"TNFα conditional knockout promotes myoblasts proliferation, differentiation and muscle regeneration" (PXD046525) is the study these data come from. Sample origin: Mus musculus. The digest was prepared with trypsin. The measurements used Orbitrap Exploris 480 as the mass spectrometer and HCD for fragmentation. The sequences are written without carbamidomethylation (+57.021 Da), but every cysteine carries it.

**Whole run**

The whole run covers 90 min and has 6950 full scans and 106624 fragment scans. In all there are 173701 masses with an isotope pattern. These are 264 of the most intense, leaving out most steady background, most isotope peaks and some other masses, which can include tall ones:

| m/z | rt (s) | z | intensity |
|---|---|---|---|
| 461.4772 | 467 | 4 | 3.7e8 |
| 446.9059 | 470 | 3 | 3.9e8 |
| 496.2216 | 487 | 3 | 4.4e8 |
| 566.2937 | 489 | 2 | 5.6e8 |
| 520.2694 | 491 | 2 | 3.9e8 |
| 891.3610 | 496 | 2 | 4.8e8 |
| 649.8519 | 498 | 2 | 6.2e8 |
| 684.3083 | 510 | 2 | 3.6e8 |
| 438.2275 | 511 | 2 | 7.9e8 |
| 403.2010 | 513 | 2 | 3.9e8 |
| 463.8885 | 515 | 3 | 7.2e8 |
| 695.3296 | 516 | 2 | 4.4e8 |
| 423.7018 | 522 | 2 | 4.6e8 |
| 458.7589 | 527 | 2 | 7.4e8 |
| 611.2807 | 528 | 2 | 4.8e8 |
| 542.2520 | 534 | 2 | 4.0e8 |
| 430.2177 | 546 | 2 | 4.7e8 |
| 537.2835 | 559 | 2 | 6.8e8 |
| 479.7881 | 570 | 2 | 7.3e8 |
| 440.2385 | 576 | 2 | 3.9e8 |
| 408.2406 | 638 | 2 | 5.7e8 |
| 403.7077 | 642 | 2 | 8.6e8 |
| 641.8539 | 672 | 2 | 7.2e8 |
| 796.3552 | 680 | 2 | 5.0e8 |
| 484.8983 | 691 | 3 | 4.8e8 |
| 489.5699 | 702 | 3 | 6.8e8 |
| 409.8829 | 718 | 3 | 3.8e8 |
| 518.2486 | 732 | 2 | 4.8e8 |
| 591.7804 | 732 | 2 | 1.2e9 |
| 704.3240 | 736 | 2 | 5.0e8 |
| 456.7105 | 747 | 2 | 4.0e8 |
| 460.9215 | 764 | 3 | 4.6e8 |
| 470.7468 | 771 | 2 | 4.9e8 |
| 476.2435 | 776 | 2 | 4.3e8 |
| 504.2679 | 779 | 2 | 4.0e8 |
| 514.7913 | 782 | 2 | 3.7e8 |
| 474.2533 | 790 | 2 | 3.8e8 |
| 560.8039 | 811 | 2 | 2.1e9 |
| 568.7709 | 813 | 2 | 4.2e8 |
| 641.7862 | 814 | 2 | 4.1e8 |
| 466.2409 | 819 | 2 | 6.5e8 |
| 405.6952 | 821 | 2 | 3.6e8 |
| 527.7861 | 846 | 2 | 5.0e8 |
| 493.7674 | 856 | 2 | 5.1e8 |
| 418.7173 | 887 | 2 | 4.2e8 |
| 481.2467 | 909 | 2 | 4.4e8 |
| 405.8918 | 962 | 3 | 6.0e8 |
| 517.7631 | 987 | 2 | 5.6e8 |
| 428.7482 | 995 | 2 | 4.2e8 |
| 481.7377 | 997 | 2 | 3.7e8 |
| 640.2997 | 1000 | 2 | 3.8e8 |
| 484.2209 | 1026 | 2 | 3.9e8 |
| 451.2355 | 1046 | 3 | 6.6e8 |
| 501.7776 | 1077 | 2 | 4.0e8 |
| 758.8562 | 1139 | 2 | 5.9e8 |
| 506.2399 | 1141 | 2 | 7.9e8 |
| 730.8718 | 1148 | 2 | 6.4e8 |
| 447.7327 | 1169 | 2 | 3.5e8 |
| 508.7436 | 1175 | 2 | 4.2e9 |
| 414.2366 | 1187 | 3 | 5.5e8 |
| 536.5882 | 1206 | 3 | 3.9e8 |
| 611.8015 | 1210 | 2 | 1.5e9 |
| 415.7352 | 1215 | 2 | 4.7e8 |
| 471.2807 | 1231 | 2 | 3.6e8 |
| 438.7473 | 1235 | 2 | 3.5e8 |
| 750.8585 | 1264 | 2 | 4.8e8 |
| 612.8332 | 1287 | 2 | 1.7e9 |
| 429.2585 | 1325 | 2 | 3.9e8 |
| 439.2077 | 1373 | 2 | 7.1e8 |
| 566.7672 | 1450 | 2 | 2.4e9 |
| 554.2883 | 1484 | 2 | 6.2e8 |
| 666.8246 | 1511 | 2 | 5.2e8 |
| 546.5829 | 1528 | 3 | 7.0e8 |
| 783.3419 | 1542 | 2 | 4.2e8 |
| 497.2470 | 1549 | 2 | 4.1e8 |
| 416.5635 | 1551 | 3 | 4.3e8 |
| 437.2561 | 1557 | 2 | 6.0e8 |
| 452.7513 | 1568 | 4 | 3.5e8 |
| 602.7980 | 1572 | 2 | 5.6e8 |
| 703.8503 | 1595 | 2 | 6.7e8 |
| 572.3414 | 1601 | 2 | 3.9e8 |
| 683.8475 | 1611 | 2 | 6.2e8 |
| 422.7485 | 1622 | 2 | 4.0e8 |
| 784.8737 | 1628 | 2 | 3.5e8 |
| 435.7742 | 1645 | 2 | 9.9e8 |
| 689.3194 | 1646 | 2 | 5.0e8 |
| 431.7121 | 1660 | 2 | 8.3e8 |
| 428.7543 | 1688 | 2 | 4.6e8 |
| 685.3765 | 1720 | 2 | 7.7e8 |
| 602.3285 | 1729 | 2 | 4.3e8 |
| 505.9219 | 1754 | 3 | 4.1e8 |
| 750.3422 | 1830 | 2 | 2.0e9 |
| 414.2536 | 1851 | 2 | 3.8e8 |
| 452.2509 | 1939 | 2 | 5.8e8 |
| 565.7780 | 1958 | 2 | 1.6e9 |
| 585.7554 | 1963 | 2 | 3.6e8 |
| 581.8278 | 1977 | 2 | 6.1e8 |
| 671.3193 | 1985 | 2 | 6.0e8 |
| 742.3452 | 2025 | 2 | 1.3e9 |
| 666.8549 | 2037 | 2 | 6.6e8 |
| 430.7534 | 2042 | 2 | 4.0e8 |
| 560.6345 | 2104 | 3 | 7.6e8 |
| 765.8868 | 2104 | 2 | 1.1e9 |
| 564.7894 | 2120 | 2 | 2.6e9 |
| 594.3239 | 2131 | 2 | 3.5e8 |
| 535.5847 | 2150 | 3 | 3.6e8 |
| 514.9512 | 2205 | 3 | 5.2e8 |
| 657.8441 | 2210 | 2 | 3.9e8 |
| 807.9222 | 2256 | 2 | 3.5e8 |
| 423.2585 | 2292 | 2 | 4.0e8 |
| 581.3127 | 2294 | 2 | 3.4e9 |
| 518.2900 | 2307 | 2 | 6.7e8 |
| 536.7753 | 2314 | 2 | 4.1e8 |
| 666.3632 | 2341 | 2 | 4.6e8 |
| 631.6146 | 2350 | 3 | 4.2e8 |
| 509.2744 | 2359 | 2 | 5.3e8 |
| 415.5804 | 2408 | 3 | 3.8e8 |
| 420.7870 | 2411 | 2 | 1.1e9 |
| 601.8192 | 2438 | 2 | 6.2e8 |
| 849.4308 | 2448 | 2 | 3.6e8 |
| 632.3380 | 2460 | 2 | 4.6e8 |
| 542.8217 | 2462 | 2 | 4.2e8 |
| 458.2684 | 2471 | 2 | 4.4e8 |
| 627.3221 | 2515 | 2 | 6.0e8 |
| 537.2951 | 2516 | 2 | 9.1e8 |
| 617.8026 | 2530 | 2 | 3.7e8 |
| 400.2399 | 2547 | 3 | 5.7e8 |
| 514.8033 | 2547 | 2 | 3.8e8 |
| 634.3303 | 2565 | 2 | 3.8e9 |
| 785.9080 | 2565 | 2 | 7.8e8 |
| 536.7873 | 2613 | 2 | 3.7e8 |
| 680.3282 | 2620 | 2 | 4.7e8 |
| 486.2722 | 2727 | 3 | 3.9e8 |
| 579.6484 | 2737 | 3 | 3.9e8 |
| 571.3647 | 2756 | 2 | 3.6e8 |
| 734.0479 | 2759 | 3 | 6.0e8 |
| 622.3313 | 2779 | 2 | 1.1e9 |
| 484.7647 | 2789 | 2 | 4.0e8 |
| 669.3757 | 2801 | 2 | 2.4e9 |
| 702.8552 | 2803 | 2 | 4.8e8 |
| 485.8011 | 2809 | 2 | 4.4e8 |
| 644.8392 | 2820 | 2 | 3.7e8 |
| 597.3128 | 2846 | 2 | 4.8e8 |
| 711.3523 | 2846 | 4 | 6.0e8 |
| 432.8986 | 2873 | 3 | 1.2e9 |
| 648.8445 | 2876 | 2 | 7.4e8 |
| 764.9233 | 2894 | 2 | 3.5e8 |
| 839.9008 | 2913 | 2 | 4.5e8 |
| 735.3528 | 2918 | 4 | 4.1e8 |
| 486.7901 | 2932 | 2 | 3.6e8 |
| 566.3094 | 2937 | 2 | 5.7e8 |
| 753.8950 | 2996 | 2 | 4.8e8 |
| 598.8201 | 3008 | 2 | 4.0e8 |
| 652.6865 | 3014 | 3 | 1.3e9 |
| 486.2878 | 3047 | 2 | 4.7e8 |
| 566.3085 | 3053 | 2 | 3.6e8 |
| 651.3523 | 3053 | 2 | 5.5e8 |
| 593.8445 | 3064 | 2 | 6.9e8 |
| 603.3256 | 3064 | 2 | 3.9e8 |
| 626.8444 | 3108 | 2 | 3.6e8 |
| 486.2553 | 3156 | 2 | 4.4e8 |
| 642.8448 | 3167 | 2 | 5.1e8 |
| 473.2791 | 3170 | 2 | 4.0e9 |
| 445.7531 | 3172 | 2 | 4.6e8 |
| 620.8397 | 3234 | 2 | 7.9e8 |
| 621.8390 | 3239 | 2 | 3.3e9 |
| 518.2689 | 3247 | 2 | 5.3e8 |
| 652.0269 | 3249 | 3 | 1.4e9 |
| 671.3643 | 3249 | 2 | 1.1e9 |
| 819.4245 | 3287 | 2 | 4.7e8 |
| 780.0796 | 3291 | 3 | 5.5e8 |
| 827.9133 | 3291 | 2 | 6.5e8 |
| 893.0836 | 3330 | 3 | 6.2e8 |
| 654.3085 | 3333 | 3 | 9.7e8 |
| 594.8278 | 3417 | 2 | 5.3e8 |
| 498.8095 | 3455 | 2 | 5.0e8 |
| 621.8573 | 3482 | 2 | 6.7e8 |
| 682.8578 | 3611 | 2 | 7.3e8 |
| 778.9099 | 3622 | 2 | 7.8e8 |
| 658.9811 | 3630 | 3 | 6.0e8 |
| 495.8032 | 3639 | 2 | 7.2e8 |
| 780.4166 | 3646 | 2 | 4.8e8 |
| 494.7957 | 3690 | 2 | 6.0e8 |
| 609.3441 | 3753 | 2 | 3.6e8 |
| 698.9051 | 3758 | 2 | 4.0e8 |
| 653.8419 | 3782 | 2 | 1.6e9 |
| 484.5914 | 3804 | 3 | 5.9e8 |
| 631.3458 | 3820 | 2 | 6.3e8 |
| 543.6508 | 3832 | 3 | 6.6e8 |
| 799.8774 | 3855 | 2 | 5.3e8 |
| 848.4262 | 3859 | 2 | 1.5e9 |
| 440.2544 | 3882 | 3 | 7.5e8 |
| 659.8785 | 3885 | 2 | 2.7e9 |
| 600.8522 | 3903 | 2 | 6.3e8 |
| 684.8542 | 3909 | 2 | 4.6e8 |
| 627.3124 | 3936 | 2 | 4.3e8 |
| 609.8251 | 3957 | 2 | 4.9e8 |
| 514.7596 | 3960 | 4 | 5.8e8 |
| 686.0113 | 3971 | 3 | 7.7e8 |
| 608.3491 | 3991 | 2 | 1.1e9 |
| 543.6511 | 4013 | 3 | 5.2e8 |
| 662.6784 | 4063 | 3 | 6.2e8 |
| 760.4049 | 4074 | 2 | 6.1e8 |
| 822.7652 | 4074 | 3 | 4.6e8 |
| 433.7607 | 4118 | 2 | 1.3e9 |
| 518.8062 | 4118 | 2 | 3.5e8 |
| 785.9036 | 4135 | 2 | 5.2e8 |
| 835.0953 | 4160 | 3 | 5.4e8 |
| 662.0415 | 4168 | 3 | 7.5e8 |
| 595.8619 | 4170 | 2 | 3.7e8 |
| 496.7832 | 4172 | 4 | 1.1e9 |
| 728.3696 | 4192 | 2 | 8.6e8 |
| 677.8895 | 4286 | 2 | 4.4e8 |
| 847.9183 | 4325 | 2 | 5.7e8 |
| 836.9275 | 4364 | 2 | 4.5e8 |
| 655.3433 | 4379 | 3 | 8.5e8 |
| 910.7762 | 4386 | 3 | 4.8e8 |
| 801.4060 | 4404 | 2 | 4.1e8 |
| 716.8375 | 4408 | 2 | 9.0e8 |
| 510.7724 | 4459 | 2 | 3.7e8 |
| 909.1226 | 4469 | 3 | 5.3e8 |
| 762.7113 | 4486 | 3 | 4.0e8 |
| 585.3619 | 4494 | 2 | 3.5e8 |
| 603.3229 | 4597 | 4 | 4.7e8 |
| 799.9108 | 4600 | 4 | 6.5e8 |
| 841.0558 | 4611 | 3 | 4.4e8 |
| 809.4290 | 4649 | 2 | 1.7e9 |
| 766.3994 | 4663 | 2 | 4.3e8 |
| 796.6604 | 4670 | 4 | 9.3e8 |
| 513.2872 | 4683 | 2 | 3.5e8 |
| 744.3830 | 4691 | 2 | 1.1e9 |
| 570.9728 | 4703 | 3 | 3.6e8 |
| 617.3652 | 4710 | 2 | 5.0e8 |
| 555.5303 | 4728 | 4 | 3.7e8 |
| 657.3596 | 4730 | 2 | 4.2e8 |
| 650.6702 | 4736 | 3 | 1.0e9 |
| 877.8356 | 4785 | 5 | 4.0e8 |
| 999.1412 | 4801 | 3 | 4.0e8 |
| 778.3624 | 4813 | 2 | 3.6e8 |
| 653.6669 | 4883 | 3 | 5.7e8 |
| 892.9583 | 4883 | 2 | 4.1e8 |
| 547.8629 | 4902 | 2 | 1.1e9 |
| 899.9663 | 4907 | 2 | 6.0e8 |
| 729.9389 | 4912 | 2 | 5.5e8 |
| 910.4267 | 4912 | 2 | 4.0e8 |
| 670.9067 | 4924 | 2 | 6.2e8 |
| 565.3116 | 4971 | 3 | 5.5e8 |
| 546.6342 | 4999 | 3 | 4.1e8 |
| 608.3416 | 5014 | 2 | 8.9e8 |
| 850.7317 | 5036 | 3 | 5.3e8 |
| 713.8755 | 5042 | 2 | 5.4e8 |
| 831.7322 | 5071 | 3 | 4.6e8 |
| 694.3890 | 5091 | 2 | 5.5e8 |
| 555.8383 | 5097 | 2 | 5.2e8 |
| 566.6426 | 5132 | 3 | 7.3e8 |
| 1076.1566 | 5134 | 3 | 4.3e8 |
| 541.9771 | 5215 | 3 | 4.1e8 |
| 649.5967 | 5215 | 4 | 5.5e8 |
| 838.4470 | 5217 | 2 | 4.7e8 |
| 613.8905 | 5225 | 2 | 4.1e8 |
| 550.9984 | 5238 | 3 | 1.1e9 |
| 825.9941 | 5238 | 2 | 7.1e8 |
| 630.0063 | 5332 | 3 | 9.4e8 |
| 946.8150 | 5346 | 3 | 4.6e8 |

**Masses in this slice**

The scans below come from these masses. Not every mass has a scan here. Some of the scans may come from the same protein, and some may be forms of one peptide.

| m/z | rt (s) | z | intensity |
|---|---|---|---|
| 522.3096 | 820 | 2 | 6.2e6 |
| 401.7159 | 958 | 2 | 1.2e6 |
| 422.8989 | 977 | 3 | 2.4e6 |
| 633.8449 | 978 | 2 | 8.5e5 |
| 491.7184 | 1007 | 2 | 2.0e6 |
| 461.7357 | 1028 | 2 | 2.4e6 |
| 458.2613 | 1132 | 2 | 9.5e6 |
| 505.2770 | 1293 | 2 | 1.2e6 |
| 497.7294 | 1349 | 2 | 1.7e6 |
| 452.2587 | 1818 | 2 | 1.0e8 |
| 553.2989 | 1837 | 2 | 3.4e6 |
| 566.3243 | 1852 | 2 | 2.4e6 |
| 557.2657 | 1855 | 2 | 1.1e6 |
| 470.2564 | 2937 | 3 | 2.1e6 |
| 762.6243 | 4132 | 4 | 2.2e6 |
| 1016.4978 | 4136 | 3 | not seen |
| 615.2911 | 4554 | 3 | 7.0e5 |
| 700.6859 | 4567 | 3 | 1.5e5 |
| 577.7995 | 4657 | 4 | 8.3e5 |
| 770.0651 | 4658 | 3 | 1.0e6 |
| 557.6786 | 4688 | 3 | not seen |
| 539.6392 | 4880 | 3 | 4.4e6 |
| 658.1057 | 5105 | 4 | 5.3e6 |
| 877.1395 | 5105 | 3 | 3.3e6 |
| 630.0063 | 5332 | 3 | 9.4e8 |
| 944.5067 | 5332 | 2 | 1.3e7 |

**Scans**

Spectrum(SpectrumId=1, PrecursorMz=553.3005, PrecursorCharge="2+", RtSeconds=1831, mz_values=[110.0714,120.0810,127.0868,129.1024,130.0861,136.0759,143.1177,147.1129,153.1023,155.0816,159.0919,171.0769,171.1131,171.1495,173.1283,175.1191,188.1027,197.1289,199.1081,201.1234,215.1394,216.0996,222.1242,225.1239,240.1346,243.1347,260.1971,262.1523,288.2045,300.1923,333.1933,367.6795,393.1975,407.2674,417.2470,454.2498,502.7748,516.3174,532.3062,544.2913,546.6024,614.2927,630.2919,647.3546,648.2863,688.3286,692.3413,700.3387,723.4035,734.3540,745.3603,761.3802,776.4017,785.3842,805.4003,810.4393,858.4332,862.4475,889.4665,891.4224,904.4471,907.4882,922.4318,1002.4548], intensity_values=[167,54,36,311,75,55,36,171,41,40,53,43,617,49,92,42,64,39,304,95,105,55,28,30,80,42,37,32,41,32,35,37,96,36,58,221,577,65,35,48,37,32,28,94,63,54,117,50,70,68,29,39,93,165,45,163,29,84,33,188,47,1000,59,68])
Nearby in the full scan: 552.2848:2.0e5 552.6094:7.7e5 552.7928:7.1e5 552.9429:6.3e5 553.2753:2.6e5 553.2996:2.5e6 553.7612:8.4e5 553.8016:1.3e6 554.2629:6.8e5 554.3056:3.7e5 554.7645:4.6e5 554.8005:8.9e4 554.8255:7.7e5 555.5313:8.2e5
Leading candidate: TPPSSSAAFLK, 0.99
Marked peaks:
120.0810  F immonium
129.1024  y1-H2O
130.0861  y1-NH3
147.1129  y1
171.1131  a2
199.1081  b2
260.1971  y2
407.2674  y3
454.2498  y9²⁺
502.7748  y10²⁺
544.2913  p-H2O²⁺
723.4035  y7
810.4393  y8
907.4882  y9
Likely co-fragmented peptide: NTDEMVELR (2+), giving y1 175.1191, b2 216.0996, y2 288.2045, y3 417.2470, y4 516.3174, y5 647.3546, y6 776.4017, y7 891.4224

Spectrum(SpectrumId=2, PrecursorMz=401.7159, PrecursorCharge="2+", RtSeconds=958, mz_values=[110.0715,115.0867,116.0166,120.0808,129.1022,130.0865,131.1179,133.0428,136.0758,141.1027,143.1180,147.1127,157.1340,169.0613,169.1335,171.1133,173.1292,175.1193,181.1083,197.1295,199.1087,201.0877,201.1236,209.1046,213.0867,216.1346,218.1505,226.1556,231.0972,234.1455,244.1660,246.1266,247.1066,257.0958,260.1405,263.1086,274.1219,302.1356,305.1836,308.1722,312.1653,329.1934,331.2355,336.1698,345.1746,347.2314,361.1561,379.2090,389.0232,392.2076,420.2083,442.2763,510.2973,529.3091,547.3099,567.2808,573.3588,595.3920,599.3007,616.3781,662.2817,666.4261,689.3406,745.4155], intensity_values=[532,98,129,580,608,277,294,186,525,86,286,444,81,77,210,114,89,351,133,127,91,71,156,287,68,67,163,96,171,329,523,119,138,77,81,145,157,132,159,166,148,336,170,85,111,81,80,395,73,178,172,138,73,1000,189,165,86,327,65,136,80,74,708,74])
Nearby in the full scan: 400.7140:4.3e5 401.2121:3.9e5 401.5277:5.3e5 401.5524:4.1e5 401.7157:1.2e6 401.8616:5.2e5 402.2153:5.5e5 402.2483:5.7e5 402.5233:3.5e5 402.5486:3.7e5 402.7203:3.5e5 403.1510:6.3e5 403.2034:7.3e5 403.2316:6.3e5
Leading candidate: ICSLPGR, 0.98
Marked peaks:
133.0428  C(cam) immonium
175.1193  y1
246.1266  a2
274.1219  b2
312.1653  y3-NH3
329.1934  y3
336.1698  y6-H2O²⁺
345.1746  y6²⁺
361.1561  b3
442.2763  y4
529.3091  y5
689.3406  y6
Likely co-fragmented peptide: AHVAPCFDASK (3+), giving y1 147.1127, b2 209.1046, y2 234.1455, y3 305.1836, b3 308.1722, b4 379.2090, y4 420.2083, y5 567.2808

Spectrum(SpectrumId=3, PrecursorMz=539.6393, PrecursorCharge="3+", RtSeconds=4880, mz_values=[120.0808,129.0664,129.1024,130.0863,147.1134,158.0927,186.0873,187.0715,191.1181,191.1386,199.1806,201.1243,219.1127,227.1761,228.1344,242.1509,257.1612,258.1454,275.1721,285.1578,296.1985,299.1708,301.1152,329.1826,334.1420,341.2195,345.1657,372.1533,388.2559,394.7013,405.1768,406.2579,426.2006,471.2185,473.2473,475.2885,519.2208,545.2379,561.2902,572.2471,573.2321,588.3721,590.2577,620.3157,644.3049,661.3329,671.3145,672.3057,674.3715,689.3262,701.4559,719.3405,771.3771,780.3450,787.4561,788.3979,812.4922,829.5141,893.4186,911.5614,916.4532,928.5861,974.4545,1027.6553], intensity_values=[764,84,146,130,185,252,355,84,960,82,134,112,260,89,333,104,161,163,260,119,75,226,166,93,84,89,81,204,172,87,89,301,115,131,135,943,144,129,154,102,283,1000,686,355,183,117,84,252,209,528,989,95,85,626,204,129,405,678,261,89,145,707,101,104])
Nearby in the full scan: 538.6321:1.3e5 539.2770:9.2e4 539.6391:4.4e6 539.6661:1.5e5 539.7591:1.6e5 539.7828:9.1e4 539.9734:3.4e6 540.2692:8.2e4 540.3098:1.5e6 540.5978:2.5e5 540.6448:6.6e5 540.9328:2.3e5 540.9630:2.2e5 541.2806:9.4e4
Leading candidate: AFGENAVVQLISLQK, 0.99
Marked peaks:
120.0808  F immonium
129.1024  y1-H2O
130.0863  y1-NH3
147.1134  y1
158.0927  NA-CO internal
186.0873  NA internal
187.0715  GE internal
191.1181  a2
199.1806  LI-CO internal
201.1243  IS internal
219.1127  b2
227.1761  LI internal
228.1344  VQ internal
242.1509  QL internal
257.1612  y2-H2O
258.1454  y2-NH3
275.1721  y2
285.1578  NAV internal
301.1152  GEN internal
329.1826  SLQ internal
334.1420  FGE internal
341.2195  VQL internal
372.1533  GENA internal
388.2559  y3
405.1768  b4
406.2579  y7-H2O²⁺
475.2885  y4
519.2208  b5
572.2471  b6-H2O
573.2321  b6-NH3
588.3721  y5
590.2577  b6
661.3329  a7
671.3145  b7-H2O
672.3057  b7-NH3
689.3262  b7
701.4559  y6
788.3979  b8
812.4922  y7-NH3
829.5141  y7
911.5614  y8-NH3
916.4532  b9
928.5861  y8
1027.6553  y9

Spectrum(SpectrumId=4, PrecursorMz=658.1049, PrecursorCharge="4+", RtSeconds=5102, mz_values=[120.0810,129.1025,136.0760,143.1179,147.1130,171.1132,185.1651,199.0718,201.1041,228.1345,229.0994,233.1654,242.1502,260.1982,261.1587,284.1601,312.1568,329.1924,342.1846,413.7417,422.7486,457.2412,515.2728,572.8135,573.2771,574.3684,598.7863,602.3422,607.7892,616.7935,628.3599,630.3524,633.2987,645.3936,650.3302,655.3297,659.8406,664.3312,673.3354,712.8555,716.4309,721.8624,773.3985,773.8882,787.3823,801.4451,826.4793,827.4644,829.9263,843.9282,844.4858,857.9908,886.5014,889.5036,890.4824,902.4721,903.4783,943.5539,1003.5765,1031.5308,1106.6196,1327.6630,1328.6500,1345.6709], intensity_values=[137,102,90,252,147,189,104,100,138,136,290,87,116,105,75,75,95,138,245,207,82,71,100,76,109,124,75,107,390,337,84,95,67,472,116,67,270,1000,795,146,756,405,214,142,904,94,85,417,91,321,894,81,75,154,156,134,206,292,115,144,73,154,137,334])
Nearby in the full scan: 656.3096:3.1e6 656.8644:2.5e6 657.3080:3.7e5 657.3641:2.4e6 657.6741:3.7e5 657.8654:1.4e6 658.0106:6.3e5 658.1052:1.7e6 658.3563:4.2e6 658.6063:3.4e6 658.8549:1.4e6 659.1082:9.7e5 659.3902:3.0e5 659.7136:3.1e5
Leading candidate: AVAWLHDHAGSSIPMLVQAANSLLK, 0.99
Marked peaks:
129.1025  y1-H2O
143.1179  a2
147.1130  y1
171.1132  b2
201.1041  PM-CO internal
228.1345  VQ internal
229.0994  PM internal
242.1502  b3
260.1982  y2
342.1846  IPM internal
413.7417  y8-H2O²⁺
422.7486  y8²⁺
573.2771  b11²⁺
607.7892  b12-H2O²⁺
616.7935  b12²⁺
628.3599  y6-NH3
645.3936  y6
664.3312  b13-H2O²⁺
673.3354  b13²⁺
712.8555  b14-H2O²⁺
716.4309  y7
721.8624  b14²⁺
787.3823  b15²⁺
826.4793  y8-H2O
827.4644  y8-NH3
843.9282  b16²⁺
844.4858  y8
943.5539  y9
1327.6630  b13-H2O
1345.6709  b13

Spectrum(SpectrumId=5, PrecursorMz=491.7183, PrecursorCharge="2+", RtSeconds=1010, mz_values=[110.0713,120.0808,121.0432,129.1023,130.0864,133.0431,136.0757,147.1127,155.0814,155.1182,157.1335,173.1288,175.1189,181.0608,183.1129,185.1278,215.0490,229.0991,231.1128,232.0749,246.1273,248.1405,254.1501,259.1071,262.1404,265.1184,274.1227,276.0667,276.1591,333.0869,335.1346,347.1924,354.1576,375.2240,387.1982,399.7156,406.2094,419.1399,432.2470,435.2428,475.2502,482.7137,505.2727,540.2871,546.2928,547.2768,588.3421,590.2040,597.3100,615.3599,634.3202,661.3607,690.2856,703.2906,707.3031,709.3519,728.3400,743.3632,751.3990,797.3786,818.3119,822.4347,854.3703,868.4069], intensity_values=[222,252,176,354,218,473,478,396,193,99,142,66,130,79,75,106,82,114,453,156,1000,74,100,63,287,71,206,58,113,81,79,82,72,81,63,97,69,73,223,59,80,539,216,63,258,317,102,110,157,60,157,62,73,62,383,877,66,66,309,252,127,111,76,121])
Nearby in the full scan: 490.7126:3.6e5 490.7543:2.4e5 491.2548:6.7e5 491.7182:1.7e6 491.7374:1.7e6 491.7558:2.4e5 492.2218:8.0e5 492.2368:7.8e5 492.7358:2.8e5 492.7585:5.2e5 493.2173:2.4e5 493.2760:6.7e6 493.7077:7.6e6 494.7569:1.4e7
Leading candidate: QFCDGIDK, 0.99
Marked peaks:
120.0808  F immonium
129.1023  y1-H2O
130.0864  y1-NH3
133.0431  C(cam) immonium
147.1127  y1
248.1405  a2
259.1071  b2-NH3
262.1404  y2
333.0869  CDG internal
354.1576  y6²⁺
375.2240  y3
419.1399  b3-NH3
432.2470  y4
482.7137  p-H2O²⁺
547.2768  y5
590.2040  b5-H2O
690.2856  y6-NH3
703.2906  b6-H2O
707.3031  y6
818.3119  b7-H2O
854.3703  y7

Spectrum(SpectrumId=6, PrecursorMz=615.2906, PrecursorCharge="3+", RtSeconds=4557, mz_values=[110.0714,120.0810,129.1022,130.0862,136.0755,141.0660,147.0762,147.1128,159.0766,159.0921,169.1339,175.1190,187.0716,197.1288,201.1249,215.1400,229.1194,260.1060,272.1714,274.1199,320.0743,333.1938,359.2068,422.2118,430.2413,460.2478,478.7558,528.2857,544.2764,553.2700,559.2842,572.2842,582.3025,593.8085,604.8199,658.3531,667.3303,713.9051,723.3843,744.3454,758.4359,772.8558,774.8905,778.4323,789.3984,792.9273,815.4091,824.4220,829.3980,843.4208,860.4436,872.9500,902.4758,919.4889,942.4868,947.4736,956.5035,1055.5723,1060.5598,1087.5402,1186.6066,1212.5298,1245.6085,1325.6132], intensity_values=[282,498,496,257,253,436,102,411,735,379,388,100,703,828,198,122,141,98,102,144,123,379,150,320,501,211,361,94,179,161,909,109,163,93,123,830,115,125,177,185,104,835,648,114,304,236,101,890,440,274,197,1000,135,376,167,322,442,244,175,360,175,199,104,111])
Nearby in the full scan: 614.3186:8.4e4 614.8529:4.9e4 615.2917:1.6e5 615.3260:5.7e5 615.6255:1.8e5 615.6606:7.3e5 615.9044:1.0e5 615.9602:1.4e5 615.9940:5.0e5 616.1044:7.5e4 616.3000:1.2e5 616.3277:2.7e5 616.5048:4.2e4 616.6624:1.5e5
Leading candidate: GEP[Oxidation]GEP[Oxidation]GQITGGGGPGFP[Oxidation]GK, 0.25; alternatively GEP[Oxidation]GEP[Oxidation]GQITGGGGP[Oxidation]GFPGK, 0.10
The peaks do not settle the modification site.
Marked peaks, taking the likeliest candidate:
120.0810  F immonium
129.1022  y1-H2O
130.0862  y1-NH3
147.1128  y1
159.0766  a2
159.0921  y3²⁺
187.0716  b2
553.2700  y18³⁺
744.3454  y16²⁺
772.8558  y17²⁺
789.3984  y9
829.3980  y18²⁺
947.4736  y11
1060.5598  y12
1245.6085  y14

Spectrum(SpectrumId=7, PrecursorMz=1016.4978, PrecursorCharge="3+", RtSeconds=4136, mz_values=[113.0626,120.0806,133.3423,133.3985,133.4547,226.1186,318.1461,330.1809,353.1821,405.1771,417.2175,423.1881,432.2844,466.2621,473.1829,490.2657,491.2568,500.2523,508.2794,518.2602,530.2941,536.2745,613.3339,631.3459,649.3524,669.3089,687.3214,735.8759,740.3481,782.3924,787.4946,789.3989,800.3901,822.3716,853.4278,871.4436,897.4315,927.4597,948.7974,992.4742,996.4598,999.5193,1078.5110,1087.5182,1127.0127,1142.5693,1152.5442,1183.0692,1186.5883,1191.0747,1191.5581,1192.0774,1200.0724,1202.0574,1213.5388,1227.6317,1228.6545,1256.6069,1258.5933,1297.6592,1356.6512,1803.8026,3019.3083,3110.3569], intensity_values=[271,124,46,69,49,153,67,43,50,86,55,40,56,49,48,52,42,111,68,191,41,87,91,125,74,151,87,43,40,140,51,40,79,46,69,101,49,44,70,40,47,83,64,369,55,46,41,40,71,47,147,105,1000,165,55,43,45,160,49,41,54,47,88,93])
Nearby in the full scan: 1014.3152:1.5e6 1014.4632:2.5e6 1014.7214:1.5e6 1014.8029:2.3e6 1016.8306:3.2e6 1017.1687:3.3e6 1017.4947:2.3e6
Leading candidate: TSFSLLPQPSSVMLEEDHKVEESCAVK, 0.90
Marked peaks:
120.0806  F immonium
226.1186  PQ internal
318.1461  b3-H2O
405.1771  b4-H2O
423.1881  b4
508.2794  a5
518.2602  b5-H2O
536.2745  b5
631.3459  b6-H2O
649.3524  b6
822.3716  y7
1078.5110  y19-H2O²⁺
1087.5182  y19²⁺
1186.5883  y10
1191.0747  y21-H2O²⁺
1191.5581  y21-NH3²⁺
1200.0724  y21²⁺
1227.6317  b12-NH3
1256.6069  y22²⁺
1356.6512  y24²⁺
1803.8026  y15

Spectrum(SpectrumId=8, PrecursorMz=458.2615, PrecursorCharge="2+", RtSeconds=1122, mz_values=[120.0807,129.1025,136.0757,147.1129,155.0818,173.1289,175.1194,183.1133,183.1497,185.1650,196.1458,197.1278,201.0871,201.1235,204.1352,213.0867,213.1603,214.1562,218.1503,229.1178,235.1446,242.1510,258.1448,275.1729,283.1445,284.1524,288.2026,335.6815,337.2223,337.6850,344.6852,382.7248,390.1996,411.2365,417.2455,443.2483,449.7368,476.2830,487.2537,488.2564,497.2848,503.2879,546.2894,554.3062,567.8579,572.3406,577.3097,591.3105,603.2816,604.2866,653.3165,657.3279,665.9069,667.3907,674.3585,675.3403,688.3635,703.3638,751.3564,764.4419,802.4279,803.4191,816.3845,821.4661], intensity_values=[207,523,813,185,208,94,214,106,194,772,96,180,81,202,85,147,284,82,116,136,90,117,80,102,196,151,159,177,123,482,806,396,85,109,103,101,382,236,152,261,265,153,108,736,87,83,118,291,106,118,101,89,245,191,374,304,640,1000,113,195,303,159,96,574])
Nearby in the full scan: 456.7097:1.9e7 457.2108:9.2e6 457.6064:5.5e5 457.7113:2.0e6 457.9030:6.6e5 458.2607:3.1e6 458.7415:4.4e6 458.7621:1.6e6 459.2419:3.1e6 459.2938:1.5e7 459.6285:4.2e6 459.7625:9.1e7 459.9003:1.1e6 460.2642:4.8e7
Leading candidate: IVAELQDK, 0.95
Marked peaks:
129.1025  y1-H2O
147.1129  y1
185.1650  a2
213.1603  b2
390.1996  y3
503.2879  y4
703.3638  y6
802.4279  y7

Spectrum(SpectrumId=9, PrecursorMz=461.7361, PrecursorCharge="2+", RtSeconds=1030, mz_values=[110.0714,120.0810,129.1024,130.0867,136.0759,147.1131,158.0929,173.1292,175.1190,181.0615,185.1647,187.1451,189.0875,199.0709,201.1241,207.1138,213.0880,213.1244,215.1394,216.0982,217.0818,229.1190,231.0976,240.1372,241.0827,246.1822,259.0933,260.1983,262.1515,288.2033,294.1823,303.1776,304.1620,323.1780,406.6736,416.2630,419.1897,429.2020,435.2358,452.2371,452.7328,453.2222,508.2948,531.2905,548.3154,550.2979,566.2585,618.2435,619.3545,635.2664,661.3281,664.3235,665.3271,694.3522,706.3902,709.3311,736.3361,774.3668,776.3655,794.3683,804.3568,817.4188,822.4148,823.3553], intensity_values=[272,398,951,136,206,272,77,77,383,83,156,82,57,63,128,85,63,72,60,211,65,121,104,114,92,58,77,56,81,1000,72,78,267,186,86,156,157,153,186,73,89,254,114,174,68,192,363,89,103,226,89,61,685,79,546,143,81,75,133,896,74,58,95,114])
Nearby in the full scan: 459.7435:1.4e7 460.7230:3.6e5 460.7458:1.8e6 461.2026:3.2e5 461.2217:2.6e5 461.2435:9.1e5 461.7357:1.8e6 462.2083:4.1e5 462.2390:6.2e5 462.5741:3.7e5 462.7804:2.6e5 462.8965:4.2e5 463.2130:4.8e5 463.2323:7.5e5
Leading candidate: KEDFDLR, 0.99
Marked peaks:
120.0810  F immonium
158.0929  y1-NH3
175.1190  y1
240.1372  b2-H2O
288.2033  y2
452.7328  p-H2O²⁺
453.2222  p-NH3²⁺
550.2979  y4
618.2435  b5-NH3
635.2664  b5
665.3271  y5
794.3683  y6

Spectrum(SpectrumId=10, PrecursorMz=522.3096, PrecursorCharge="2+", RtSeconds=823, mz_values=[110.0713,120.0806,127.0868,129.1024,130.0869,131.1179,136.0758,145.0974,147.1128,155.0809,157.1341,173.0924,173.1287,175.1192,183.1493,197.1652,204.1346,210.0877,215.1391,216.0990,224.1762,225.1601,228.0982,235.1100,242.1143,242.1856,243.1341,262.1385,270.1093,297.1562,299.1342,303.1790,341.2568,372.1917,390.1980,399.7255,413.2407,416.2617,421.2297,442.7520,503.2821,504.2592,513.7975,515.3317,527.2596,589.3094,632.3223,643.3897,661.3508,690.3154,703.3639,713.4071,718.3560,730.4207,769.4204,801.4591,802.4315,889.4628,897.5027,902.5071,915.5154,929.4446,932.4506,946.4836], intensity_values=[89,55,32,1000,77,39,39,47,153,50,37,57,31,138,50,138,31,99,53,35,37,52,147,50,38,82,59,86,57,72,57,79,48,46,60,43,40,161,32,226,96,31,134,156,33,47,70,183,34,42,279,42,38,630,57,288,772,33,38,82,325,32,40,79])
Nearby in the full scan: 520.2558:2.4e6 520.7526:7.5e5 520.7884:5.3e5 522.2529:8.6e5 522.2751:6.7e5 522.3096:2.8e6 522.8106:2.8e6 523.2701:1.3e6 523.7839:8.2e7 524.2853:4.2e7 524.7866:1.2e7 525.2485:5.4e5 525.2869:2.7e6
Against scan 8, this peptide measures about 128.10 Da heavier. The peaks in common include that scan's y1, y3, y4, y6 and y7. Shifted by that mass: that scan's b2 to 341.2568 (b3 here).
Leading candidate: KIVAELQDK, 0.99
Marked peaks:
129.1024  y1-H2O
130.0869  y1-NH3
147.1128  y1
224.1762  b2-H2O
225.1601  b2-NH3
242.1856  b2
262.1385  y2
341.2568  b3
372.1917  y3-H2O
390.1980  y3
413.2407  IVAE internal
503.2821  y4
513.7975  p-NH3²⁺
632.3223  y5
703.3639  y6
802.4315  y7
897.5027  b8
915.5154  y8

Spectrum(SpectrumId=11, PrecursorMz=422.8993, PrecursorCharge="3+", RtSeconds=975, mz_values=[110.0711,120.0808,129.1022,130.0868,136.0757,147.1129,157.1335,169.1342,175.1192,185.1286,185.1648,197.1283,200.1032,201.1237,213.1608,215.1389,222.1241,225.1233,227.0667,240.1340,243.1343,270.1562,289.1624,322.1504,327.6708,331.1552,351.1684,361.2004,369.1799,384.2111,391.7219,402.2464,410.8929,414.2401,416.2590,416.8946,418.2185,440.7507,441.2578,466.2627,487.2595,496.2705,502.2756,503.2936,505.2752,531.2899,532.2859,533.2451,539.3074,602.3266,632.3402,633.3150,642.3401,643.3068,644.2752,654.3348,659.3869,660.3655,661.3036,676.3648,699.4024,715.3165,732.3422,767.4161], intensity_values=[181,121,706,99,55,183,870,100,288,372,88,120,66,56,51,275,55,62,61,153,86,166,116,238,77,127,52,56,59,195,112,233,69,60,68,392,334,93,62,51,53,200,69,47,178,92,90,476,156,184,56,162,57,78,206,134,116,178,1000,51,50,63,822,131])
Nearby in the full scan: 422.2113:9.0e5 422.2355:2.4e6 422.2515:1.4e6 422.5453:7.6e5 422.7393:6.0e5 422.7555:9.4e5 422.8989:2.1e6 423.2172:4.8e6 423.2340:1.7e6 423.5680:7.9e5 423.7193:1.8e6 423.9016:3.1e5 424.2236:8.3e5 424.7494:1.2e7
Leading candidate: EKEILDHLNR, 0.99
Marked peaks:
110.0711  H immonium
175.1192  y1
240.1340  b2-H2O
270.1562  y4²⁺
289.1624  y2
327.6708  y5²⁺
369.1799  b3-H2O
384.2111  y6²⁺
402.2464  y3
416.8946  p-H2O³⁺
440.7507  y7²⁺
496.2705  y8-H2O²⁺
505.2752  y8²⁺
539.3074  y4
654.3348  y5
767.4161  y6

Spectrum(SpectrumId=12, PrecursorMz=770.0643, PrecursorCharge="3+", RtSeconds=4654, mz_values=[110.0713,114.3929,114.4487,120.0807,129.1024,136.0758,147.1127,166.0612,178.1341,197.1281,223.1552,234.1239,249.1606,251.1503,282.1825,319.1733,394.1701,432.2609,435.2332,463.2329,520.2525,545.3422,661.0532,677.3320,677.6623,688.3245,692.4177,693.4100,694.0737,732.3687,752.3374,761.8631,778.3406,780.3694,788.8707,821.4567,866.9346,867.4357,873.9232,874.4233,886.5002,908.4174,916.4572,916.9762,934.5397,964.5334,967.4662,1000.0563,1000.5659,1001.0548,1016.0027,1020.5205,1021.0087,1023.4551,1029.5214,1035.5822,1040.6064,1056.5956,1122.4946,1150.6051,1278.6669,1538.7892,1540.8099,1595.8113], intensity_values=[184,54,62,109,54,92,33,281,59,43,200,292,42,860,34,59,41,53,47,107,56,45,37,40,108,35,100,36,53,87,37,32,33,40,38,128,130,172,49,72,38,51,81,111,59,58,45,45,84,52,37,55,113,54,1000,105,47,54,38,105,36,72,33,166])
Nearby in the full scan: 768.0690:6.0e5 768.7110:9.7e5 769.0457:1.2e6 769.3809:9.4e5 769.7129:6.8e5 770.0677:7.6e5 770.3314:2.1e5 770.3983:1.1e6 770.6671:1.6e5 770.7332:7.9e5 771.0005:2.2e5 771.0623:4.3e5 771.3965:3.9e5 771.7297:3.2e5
Leading candidate: LHPEVHGPYQDTLEFLLGSR, 0.99
Marked peaks:
110.0713  H immonium
120.0807  F immonium
136.0758  Y immonium
223.1552  a2
251.1503  b2
319.1733  y3
432.2609  y4
463.2329  HPEV internal
520.2525  PEVHG internal
545.3422  y5
692.4177  y6
732.3687  y19³⁺
821.4567  y7
866.9346  y15²⁺
867.4357  b8
873.9232  b15-NH3²⁺
874.4233  b15-NH3²⁺ isotope
916.4572  y16²⁺
934.5397  y8
1020.5205  y18-H2O²⁺
1021.0087  y18-NH3²⁺
1029.5214  y18²⁺
1035.5822  y9
1150.6051  y10
1278.6669  y11
1538.7892  y13
1595.8113  y14

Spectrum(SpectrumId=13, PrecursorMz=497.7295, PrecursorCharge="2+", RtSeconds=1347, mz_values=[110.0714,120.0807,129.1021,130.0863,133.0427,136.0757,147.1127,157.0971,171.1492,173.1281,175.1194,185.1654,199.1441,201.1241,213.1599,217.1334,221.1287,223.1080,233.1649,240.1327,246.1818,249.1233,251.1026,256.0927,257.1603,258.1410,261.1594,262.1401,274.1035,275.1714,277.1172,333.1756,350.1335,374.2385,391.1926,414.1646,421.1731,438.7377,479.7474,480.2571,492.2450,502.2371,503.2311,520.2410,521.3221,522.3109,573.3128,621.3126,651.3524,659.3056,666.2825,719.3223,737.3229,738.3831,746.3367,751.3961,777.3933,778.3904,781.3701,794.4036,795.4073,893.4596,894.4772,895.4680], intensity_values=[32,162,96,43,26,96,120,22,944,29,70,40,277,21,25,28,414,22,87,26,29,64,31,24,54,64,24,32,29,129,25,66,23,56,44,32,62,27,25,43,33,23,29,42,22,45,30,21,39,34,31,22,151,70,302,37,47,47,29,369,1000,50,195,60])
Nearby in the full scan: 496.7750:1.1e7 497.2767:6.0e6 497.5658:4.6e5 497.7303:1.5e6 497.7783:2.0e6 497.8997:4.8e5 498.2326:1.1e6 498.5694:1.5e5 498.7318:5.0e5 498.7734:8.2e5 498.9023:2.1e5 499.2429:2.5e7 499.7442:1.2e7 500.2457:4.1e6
Leading candidate: TFSYYADK, 0.98
Marked peaks:
120.0807  F immonium
129.1021  y1-H2O
130.0863  y1-NH3
136.0757  Y immonium
147.1127  y1
221.1287  a2
249.1233  b2
262.1401  y2
333.1756  y3
350.1335  YAD internal
414.1646  SYY internal
659.3056  y5
746.3367  y6

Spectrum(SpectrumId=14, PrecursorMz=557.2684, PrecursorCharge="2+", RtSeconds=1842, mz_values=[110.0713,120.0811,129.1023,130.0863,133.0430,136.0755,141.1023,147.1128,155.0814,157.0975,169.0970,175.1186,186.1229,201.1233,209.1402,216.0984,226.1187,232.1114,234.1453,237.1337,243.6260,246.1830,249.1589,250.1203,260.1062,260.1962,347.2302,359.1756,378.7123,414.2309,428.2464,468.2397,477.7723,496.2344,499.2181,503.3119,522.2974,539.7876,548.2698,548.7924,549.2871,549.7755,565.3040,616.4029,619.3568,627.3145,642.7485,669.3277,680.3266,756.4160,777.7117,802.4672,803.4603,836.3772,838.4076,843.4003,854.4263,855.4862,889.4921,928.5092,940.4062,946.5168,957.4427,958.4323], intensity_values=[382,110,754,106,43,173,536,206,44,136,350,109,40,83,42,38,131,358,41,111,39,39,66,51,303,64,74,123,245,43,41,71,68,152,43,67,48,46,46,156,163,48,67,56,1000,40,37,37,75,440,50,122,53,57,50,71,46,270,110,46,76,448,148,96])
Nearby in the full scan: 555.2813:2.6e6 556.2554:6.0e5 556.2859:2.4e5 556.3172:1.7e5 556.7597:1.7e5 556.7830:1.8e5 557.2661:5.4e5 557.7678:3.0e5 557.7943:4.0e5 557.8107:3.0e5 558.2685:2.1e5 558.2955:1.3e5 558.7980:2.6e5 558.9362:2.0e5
Leading candidate: GVNYDMSLSK, 0.99
Marked peaks:
129.1023  a2
130.0863  y1-NH3
136.0755  Y immonium
147.1128  y1
157.0975  b2
234.1453  y2
347.2302  y3
548.2698  p-H2O²⁺
565.3040  y5
680.3266  y6
843.4003  y7
940.4062  y8-NH3
957.4427  y8

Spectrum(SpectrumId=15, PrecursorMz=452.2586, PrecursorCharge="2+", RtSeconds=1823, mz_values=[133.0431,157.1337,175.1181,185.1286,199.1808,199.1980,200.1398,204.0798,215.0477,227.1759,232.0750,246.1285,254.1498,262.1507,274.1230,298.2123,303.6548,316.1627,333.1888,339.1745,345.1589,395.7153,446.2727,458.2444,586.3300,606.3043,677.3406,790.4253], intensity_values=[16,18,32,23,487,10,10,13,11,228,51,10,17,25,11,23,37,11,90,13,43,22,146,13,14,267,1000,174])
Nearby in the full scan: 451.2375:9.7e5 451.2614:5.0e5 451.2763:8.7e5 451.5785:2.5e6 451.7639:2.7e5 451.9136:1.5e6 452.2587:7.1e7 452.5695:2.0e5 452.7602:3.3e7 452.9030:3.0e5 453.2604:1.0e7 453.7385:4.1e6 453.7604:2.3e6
Leading candidate: LLACIASR, 0.90
Marked peaks:
133.0431  C(cam) immonium
157.1337  LA-CO internal
175.1181  y1
185.1286  LA internal
199.1808  a2
204.0798  AC-CO internal
227.1759  b2
232.0750  AC internal
246.1285  CI-CO internal
262.1507  y2
274.1230  CI internal
298.2123  b3
303.6548  y5²⁺
316.1627  y3-NH3
333.1888  y3
339.1745  y6²⁺
345.1589  LAC internal
395.7153  y7²⁺
446.2727  y4
458.2444  b4
606.3043  y5
677.3406  y6
790.4253  y7

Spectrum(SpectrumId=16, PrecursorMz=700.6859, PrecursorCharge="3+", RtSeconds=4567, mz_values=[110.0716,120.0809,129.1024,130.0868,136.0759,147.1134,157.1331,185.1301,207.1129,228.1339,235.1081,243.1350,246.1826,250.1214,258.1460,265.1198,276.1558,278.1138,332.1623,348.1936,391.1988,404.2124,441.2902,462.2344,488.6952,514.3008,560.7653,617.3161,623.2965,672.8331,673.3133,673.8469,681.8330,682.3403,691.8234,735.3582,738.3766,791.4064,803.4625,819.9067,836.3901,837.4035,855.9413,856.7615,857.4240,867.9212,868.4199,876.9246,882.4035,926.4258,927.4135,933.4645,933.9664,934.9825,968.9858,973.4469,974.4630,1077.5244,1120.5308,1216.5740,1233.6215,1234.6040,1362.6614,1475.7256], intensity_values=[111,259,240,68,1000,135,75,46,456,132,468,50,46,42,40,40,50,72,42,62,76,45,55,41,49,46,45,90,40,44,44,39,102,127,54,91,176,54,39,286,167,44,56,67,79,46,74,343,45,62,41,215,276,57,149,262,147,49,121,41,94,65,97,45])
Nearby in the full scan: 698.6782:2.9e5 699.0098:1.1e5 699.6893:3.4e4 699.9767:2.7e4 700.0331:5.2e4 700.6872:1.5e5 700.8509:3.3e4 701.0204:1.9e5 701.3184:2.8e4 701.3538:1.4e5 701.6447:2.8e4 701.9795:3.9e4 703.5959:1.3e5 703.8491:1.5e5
Leading candidate: YALNYLELFHTTTEQEK, 0.99
Marked peaks:
110.0716  H immonium
120.0809  F immonium
129.1024  y1-H2O
130.0868  y1-NH3
136.0759  Y immonium
147.1134  y1
157.1331  AL-CO internal
185.1301  AL internal
207.1129  a2
228.1339  LN internal
235.1081  b2
243.1350  LE internal
250.1214  NY-CO internal
258.1460  y2-H2O
276.1558  y2
278.1138  NY internal
348.1936  b3
391.1988  LNY internal
404.2124  y3
462.2344  b4
560.7653  y9²⁺
617.3161  y10²⁺
672.8331  y11-H2O²⁺
673.3133  y11-NH3²⁺
681.8330  y11²⁺
682.3403  y11²⁺ isotope
735.3582  y6
738.3766  b6
819.9067  y13²⁺
836.3901  y7
867.9212  y14-H2O²⁺
868.4199  y14-NH3²⁺
876.9246  y14²⁺
933.4645  y15²⁺
933.9664  y15²⁺ isotope
968.9858  y16²⁺
973.4469  y8
1120.5308  y9
1216.5740  y10-NH3
1233.6215  y10
1362.6614  y11
1475.7256  y12

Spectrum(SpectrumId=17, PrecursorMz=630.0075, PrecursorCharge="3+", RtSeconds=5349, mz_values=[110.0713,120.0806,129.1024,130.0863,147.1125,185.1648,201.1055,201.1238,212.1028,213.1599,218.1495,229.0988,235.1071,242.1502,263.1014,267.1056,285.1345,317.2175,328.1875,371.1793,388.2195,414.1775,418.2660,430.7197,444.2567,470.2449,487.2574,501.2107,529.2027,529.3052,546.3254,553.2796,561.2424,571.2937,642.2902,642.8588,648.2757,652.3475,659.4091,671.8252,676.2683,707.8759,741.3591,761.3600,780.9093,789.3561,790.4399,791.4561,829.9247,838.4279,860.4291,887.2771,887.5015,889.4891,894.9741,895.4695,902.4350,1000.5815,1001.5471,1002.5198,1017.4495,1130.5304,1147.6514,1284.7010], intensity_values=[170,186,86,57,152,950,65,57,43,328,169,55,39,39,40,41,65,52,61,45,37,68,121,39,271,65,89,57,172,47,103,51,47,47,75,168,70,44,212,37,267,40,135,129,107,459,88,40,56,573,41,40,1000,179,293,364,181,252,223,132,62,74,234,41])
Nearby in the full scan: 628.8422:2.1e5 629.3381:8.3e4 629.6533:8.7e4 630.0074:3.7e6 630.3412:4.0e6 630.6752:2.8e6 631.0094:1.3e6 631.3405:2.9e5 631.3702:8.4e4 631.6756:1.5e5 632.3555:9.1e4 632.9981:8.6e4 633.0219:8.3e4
Leading candidate: VLDFEHFLPMLQTVAK, 0.99
Marked peaks:
110.0713  H immonium
120.0806  F immonium
129.1024  y1-H2O
130.0863  y1-NH3
147.1125  y1
185.1648  a2
201.1055  PM-CO internal
201.1238  y2-NH3
213.1599  b2
218.1495  y2
229.0988  PM internal
235.1071  DF-CO internal
242.1502  LQ internal
263.1014  DF internal
285.1345  HF internal
317.2175  y3
328.1875  b3
371.1793  b6²⁺
414.1775  FEH internal
418.2660  y4
444.2567  y8²⁺
470.2449  PMLQ internal
529.2027  DFEH internal
529.3052  y5-NH3
546.3254  y5
561.2424  FEHF internal
571.2937  PMLQT internal
642.8588  y11²⁺
659.4091  y6
741.3591  b6
780.9093  y13²⁺
790.4399  y7
829.9247  y14-NH3²⁺
838.4279  y14²⁺
887.5015  y8
894.9741  y15²⁺
895.4695  y15²⁺ isotope
1000.5815  y9
1147.6514  y10
1284.7010  y11

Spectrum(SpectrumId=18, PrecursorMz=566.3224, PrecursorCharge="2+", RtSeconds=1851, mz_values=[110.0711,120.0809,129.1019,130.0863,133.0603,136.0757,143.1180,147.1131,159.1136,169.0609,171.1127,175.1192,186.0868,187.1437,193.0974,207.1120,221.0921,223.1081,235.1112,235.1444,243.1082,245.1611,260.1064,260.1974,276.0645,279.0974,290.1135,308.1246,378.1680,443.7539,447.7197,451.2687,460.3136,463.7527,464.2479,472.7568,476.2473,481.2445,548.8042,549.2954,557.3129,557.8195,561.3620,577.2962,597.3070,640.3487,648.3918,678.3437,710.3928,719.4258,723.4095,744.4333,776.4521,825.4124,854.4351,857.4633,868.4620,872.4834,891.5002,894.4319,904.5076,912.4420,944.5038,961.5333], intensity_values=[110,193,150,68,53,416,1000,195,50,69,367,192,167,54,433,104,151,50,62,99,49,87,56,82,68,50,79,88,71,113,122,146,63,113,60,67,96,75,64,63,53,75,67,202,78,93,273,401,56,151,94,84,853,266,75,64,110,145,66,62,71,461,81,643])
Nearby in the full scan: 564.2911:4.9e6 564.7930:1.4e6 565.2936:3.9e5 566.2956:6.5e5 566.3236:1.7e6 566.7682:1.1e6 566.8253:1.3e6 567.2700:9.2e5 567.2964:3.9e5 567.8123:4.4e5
Leading candidate: GIGQGASTSLIK, 0.99
Marked peaks:
129.1019  y1-H2O
130.0863  y1-NH3
143.1180  a2
147.1131  y1
171.1127  b2
186.0868  GQ internal
243.1082  GQG internal
260.1974  y2
443.7539  y9-H2O²⁺
460.3136  y4
472.7568  y10-NH3²⁺
557.3129  p-H2O²⁺
561.3620  y5
648.3918  y6
719.4258  y7
776.4521  y8
854.4351  b10-H2O
904.5076  y9
944.5038  y10-NH3
961.5333  y10

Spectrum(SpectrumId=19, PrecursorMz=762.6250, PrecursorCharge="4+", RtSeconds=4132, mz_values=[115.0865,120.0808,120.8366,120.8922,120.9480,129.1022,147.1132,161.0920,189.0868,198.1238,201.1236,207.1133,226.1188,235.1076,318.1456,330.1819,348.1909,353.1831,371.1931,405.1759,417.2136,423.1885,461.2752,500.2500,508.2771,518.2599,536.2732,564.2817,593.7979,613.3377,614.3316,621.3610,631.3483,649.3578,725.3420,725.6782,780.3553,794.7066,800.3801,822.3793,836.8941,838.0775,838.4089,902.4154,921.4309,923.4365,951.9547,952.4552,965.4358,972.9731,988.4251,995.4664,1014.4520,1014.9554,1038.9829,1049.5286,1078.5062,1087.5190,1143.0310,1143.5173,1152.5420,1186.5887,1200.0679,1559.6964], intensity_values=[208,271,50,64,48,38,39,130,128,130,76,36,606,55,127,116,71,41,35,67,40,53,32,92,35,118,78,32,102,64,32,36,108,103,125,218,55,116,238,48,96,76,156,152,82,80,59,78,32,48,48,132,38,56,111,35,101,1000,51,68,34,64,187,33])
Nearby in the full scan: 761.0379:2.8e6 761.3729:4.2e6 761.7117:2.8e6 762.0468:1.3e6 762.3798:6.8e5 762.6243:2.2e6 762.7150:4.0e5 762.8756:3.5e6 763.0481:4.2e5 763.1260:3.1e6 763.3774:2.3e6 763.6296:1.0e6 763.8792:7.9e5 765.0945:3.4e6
The same neutral mass as scan 7, at another charge and at about the same time. Shared peaks include that scan's b4, b5, b6, y10, y19²⁺ and y21²⁺.
Leading candidate: TSFSLLPQPSSVMLEEDHKVEESCAVK, 0.99
Marked peaks:
120.0808  F immonium
129.1022  y1-H2O
147.1132  y1
161.0920  a2
189.0868  b2
198.1238  PQ-CO internal
201.1236  SL internal
207.1133  SF-CO internal
226.1188  PQ internal
235.1076  SF internal
318.1456  b3-H2O
330.1819  FSL-H2O internal
348.1909  FSL internal
371.1931  PSSV internal
405.1759  b4-H2O
423.1885  b4
461.2752  FSLL internal
508.2771  a5
518.2599  b5-H2O
536.2732  b5
564.2817  y5
593.7979  y10²⁺
621.3610  a6
631.3483  b6-H2O
649.3578  b6
725.3420  y19³⁺
725.6782  y19³⁺ isotope
780.3553  y13²⁺
800.3801  y21³⁺
836.8941  y14²⁺
838.0775  y22³⁺
838.4089  y22³⁺ isotope
902.4154  y15²⁺
921.4309  y8
951.9547  y16²⁺
952.4552  y16²⁺ isotope
995.4664  y17²⁺
1038.9829  y18²⁺
1049.5286  y9
1078.5062  y19-H2O²⁺
1087.5190  y19²⁺
1143.0310  y20-NH3²⁺
1186.5887  y10
1200.0679  y21²⁺
1559.6964  y13

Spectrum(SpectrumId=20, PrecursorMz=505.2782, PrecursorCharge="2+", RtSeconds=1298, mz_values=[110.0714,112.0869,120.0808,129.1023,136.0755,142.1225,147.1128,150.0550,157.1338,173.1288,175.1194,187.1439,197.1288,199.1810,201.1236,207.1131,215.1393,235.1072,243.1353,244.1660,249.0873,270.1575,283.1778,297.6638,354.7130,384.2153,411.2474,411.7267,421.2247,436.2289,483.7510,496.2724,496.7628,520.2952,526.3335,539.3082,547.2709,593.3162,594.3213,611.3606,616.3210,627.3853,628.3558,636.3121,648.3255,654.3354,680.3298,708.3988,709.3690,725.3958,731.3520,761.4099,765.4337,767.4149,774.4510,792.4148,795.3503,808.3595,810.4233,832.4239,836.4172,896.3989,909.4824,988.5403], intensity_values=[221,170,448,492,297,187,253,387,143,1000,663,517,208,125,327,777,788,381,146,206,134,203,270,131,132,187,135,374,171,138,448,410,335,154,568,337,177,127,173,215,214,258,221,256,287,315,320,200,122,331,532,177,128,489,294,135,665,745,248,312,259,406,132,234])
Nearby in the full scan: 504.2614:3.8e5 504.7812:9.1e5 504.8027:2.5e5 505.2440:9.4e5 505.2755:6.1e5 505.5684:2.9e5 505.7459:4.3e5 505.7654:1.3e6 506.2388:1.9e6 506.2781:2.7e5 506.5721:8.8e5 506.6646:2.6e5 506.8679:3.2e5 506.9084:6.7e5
Relative to scan 11, the neutral mass is about 257.13 Da lighter. The peaks in common include scan 11's y1, y4, y4²⁺, y5, y6 and y6²⁺.
Leading candidate: EILDHLNR, 0.95
Marked peaks:
110.0714  H immonium
112.0869  R-NH3 immonium
175.1194  y1
215.1393  a2
243.1353  b2
270.1575  y4²⁺
384.2153  y6²⁺
496.2724  p-H2O²⁺
496.7628  p-NH3²⁺
539.3082  y4
654.3354  y5
767.4149  y6
Likely co-fragmented peptide: LTDCVVM[Oxidation]R (2+), giving y3 421.2247, y4 520.2952, y5 680.3298, y6 795.3503, y7 896.3989

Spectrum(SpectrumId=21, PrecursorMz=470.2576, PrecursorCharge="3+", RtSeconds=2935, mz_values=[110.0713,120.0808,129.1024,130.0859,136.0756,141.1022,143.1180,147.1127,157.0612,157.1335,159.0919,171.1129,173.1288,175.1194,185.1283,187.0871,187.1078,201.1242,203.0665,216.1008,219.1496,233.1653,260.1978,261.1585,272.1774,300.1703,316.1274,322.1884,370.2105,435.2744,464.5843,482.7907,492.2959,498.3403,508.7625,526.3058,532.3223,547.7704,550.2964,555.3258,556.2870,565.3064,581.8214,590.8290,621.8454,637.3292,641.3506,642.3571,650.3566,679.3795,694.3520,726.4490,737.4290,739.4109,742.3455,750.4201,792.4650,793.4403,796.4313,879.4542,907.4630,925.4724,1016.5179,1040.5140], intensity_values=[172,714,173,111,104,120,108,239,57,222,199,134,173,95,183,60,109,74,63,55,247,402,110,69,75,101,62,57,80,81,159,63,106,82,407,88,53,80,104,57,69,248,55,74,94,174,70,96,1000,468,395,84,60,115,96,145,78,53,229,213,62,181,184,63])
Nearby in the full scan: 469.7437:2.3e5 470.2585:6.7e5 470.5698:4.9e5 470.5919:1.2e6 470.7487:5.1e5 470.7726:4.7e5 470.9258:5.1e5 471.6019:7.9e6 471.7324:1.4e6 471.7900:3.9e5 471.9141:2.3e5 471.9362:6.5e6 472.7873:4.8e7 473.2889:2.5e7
Leading candidate: LALWEGPSSAHLK, 0.99
Marked peaks:
110.0713  H immonium
129.1024  y1-H2O
130.0859  y1-NH3
147.1127  y1
157.1335  a2
159.0919  W immonium
185.1283  b2
260.1978  y2
370.2105  y7²⁺
464.5843  p-NH3³⁺
547.7704  y10-NH3²⁺
555.3258  y5
556.2870  y10²⁺
642.3571  y6
739.4109  y7
796.4313  y8
907.4630  y9-H2O
925.4724  y9
Likely co-fragmented peptide: GKSEEELSDLFR (3+), giving y1 175.1194, y2 322.1884, y3 435.2744, y4 550.2964, y5 637.3292, y6 750.4201, y7 879.4542

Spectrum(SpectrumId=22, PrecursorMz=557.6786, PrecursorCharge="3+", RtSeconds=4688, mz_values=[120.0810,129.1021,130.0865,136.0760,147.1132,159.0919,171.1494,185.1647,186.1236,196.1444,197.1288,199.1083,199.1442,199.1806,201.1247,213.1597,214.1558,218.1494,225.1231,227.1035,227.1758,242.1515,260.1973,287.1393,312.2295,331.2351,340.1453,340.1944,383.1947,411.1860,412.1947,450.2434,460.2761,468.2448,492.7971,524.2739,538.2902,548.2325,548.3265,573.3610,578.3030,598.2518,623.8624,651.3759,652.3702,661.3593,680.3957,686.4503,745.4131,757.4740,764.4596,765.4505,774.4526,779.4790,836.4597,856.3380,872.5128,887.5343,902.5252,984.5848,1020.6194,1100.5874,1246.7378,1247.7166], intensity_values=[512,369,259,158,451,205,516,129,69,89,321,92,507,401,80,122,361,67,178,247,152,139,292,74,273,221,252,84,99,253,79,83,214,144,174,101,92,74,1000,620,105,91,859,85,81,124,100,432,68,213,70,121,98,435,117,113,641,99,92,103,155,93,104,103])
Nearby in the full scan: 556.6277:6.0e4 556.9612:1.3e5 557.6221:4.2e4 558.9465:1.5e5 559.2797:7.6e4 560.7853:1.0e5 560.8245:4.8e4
Leading candidate: VVLLPELQPHLTLAK, 0.99
Marked peaks:
129.1021  y1-H2O
130.0865  y1-NH3
147.1132  y1
171.1494  a2
199.1442  b2
201.1247  y2-NH3
218.1494  y2
312.2295  b3
331.2351  y3
468.2448  PELQ internal
623.8624  y11²⁺
680.3957  y12²⁺
779.4790  y7
1020.6194  y9
Likely co-fragmented peptide: QLDALLEALK (2+), giving b2 242.1515, y2 260.1973, y4 460.2761, y5 573.3610, y6 686.4503, y8 872.5128

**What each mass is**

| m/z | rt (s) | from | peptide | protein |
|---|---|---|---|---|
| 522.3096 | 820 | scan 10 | KIVAELQDK | Vwa5a |
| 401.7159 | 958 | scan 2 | ICSLPGR | Ep400 |
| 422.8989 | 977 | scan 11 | EKEILDHLNR | Phldb2 |
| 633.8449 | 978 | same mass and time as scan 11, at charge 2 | EKEILDHLNR | Phldb2 |
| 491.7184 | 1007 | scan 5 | QFCDGIDK | Phldb2 |
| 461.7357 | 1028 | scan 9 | KEDFDLR | Phldb2 |
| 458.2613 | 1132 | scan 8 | IVAELQDK | Vwa5a |
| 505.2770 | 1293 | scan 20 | EILDHLNR | Phldb2 |
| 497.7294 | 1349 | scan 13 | TFSYYADK | Phldb2 |
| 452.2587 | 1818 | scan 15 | LLACIASR | - |
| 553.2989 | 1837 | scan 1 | TPPSSSAAFLK | Phldb2 |
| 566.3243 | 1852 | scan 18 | GIGQGASTSLIK | Vwa5a |
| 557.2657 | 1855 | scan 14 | GVNYDMSLSK | Ep400 |
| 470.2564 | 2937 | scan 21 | LALWEGPSSAHLK | Farp2 |
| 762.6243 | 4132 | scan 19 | TSFSLLPQPSSVMLEEDHKVEESCAVK | Zcchc8 |
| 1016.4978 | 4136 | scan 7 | TSFSLLPQPSSVMLEEDHKVEESCAVK | Zcchc8 |
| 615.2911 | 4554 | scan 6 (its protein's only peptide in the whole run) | GEP[Oxidation]GEP[Oxidation]GQITGGGGPGFP[Oxidation]GK (only a guess) | Col7a1, if the peptide is right (rests on one peptide) |
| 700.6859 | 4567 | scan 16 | YALNYLELFHTTTEQEK | Ep400 |
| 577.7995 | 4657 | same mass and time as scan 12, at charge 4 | LHPEVHGPYQDTLEFLLGSR | Farp2 |
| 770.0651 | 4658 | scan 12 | LHPEVHGPYQDTLEFLLGSR | Farp2 |
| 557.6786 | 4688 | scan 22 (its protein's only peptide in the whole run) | VVLLPELQPHLTLAK | Leng9 (rests on one peptide) |
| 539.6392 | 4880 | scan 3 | AFGENAVVQLISLQK | Vwa5a |
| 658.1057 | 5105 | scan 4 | AVAWLHDHAGSSIPMLVQAANSLLK | Vwa5a |
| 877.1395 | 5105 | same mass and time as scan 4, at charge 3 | AVAWLHDHAGSSIPMLVQAANSLLK | Vwa5a |
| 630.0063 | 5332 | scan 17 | VLDFEHFLPMLQTVAK | Myl6 |
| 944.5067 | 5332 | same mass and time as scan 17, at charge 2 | VLDFEHFLPMLQTVAK | Myl6 |

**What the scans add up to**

- Scans 1, 5, 9, 11, 13 and 20: 6 peptides of Pleckstrin homology-like domain family B member 2 (Phldb2, Q8K1N2). These scans cover residues 93-100, 546-556, 639-648, 1113-1119 and 1169-1176 of its 1249 residues.
- Scans 2, 14 and 16: 3 peptides of E1A-binding protein p400 (Ep400, Q8CHI8). These scans cover residues 1692-1698, 1717-1726 and 2081-2097 of its 3072 residues.
- Scans 3, 4, 8, 10 and 18: 5 peptides of von Willebrand factor A domain-containing protein 5A (Vwa5a, Q99KC8). These scans cover residues 72-80, 420-431, 682-696 and 759-783 of its 793 residues.
- Scans 12 and 21: 2 peptides of FERM, ARHGEF and pleckstrin domain-containing protein 2 (Farp2, Q91VS8). These scans cover residues 284-303 and 604-616 of its 1065 residues.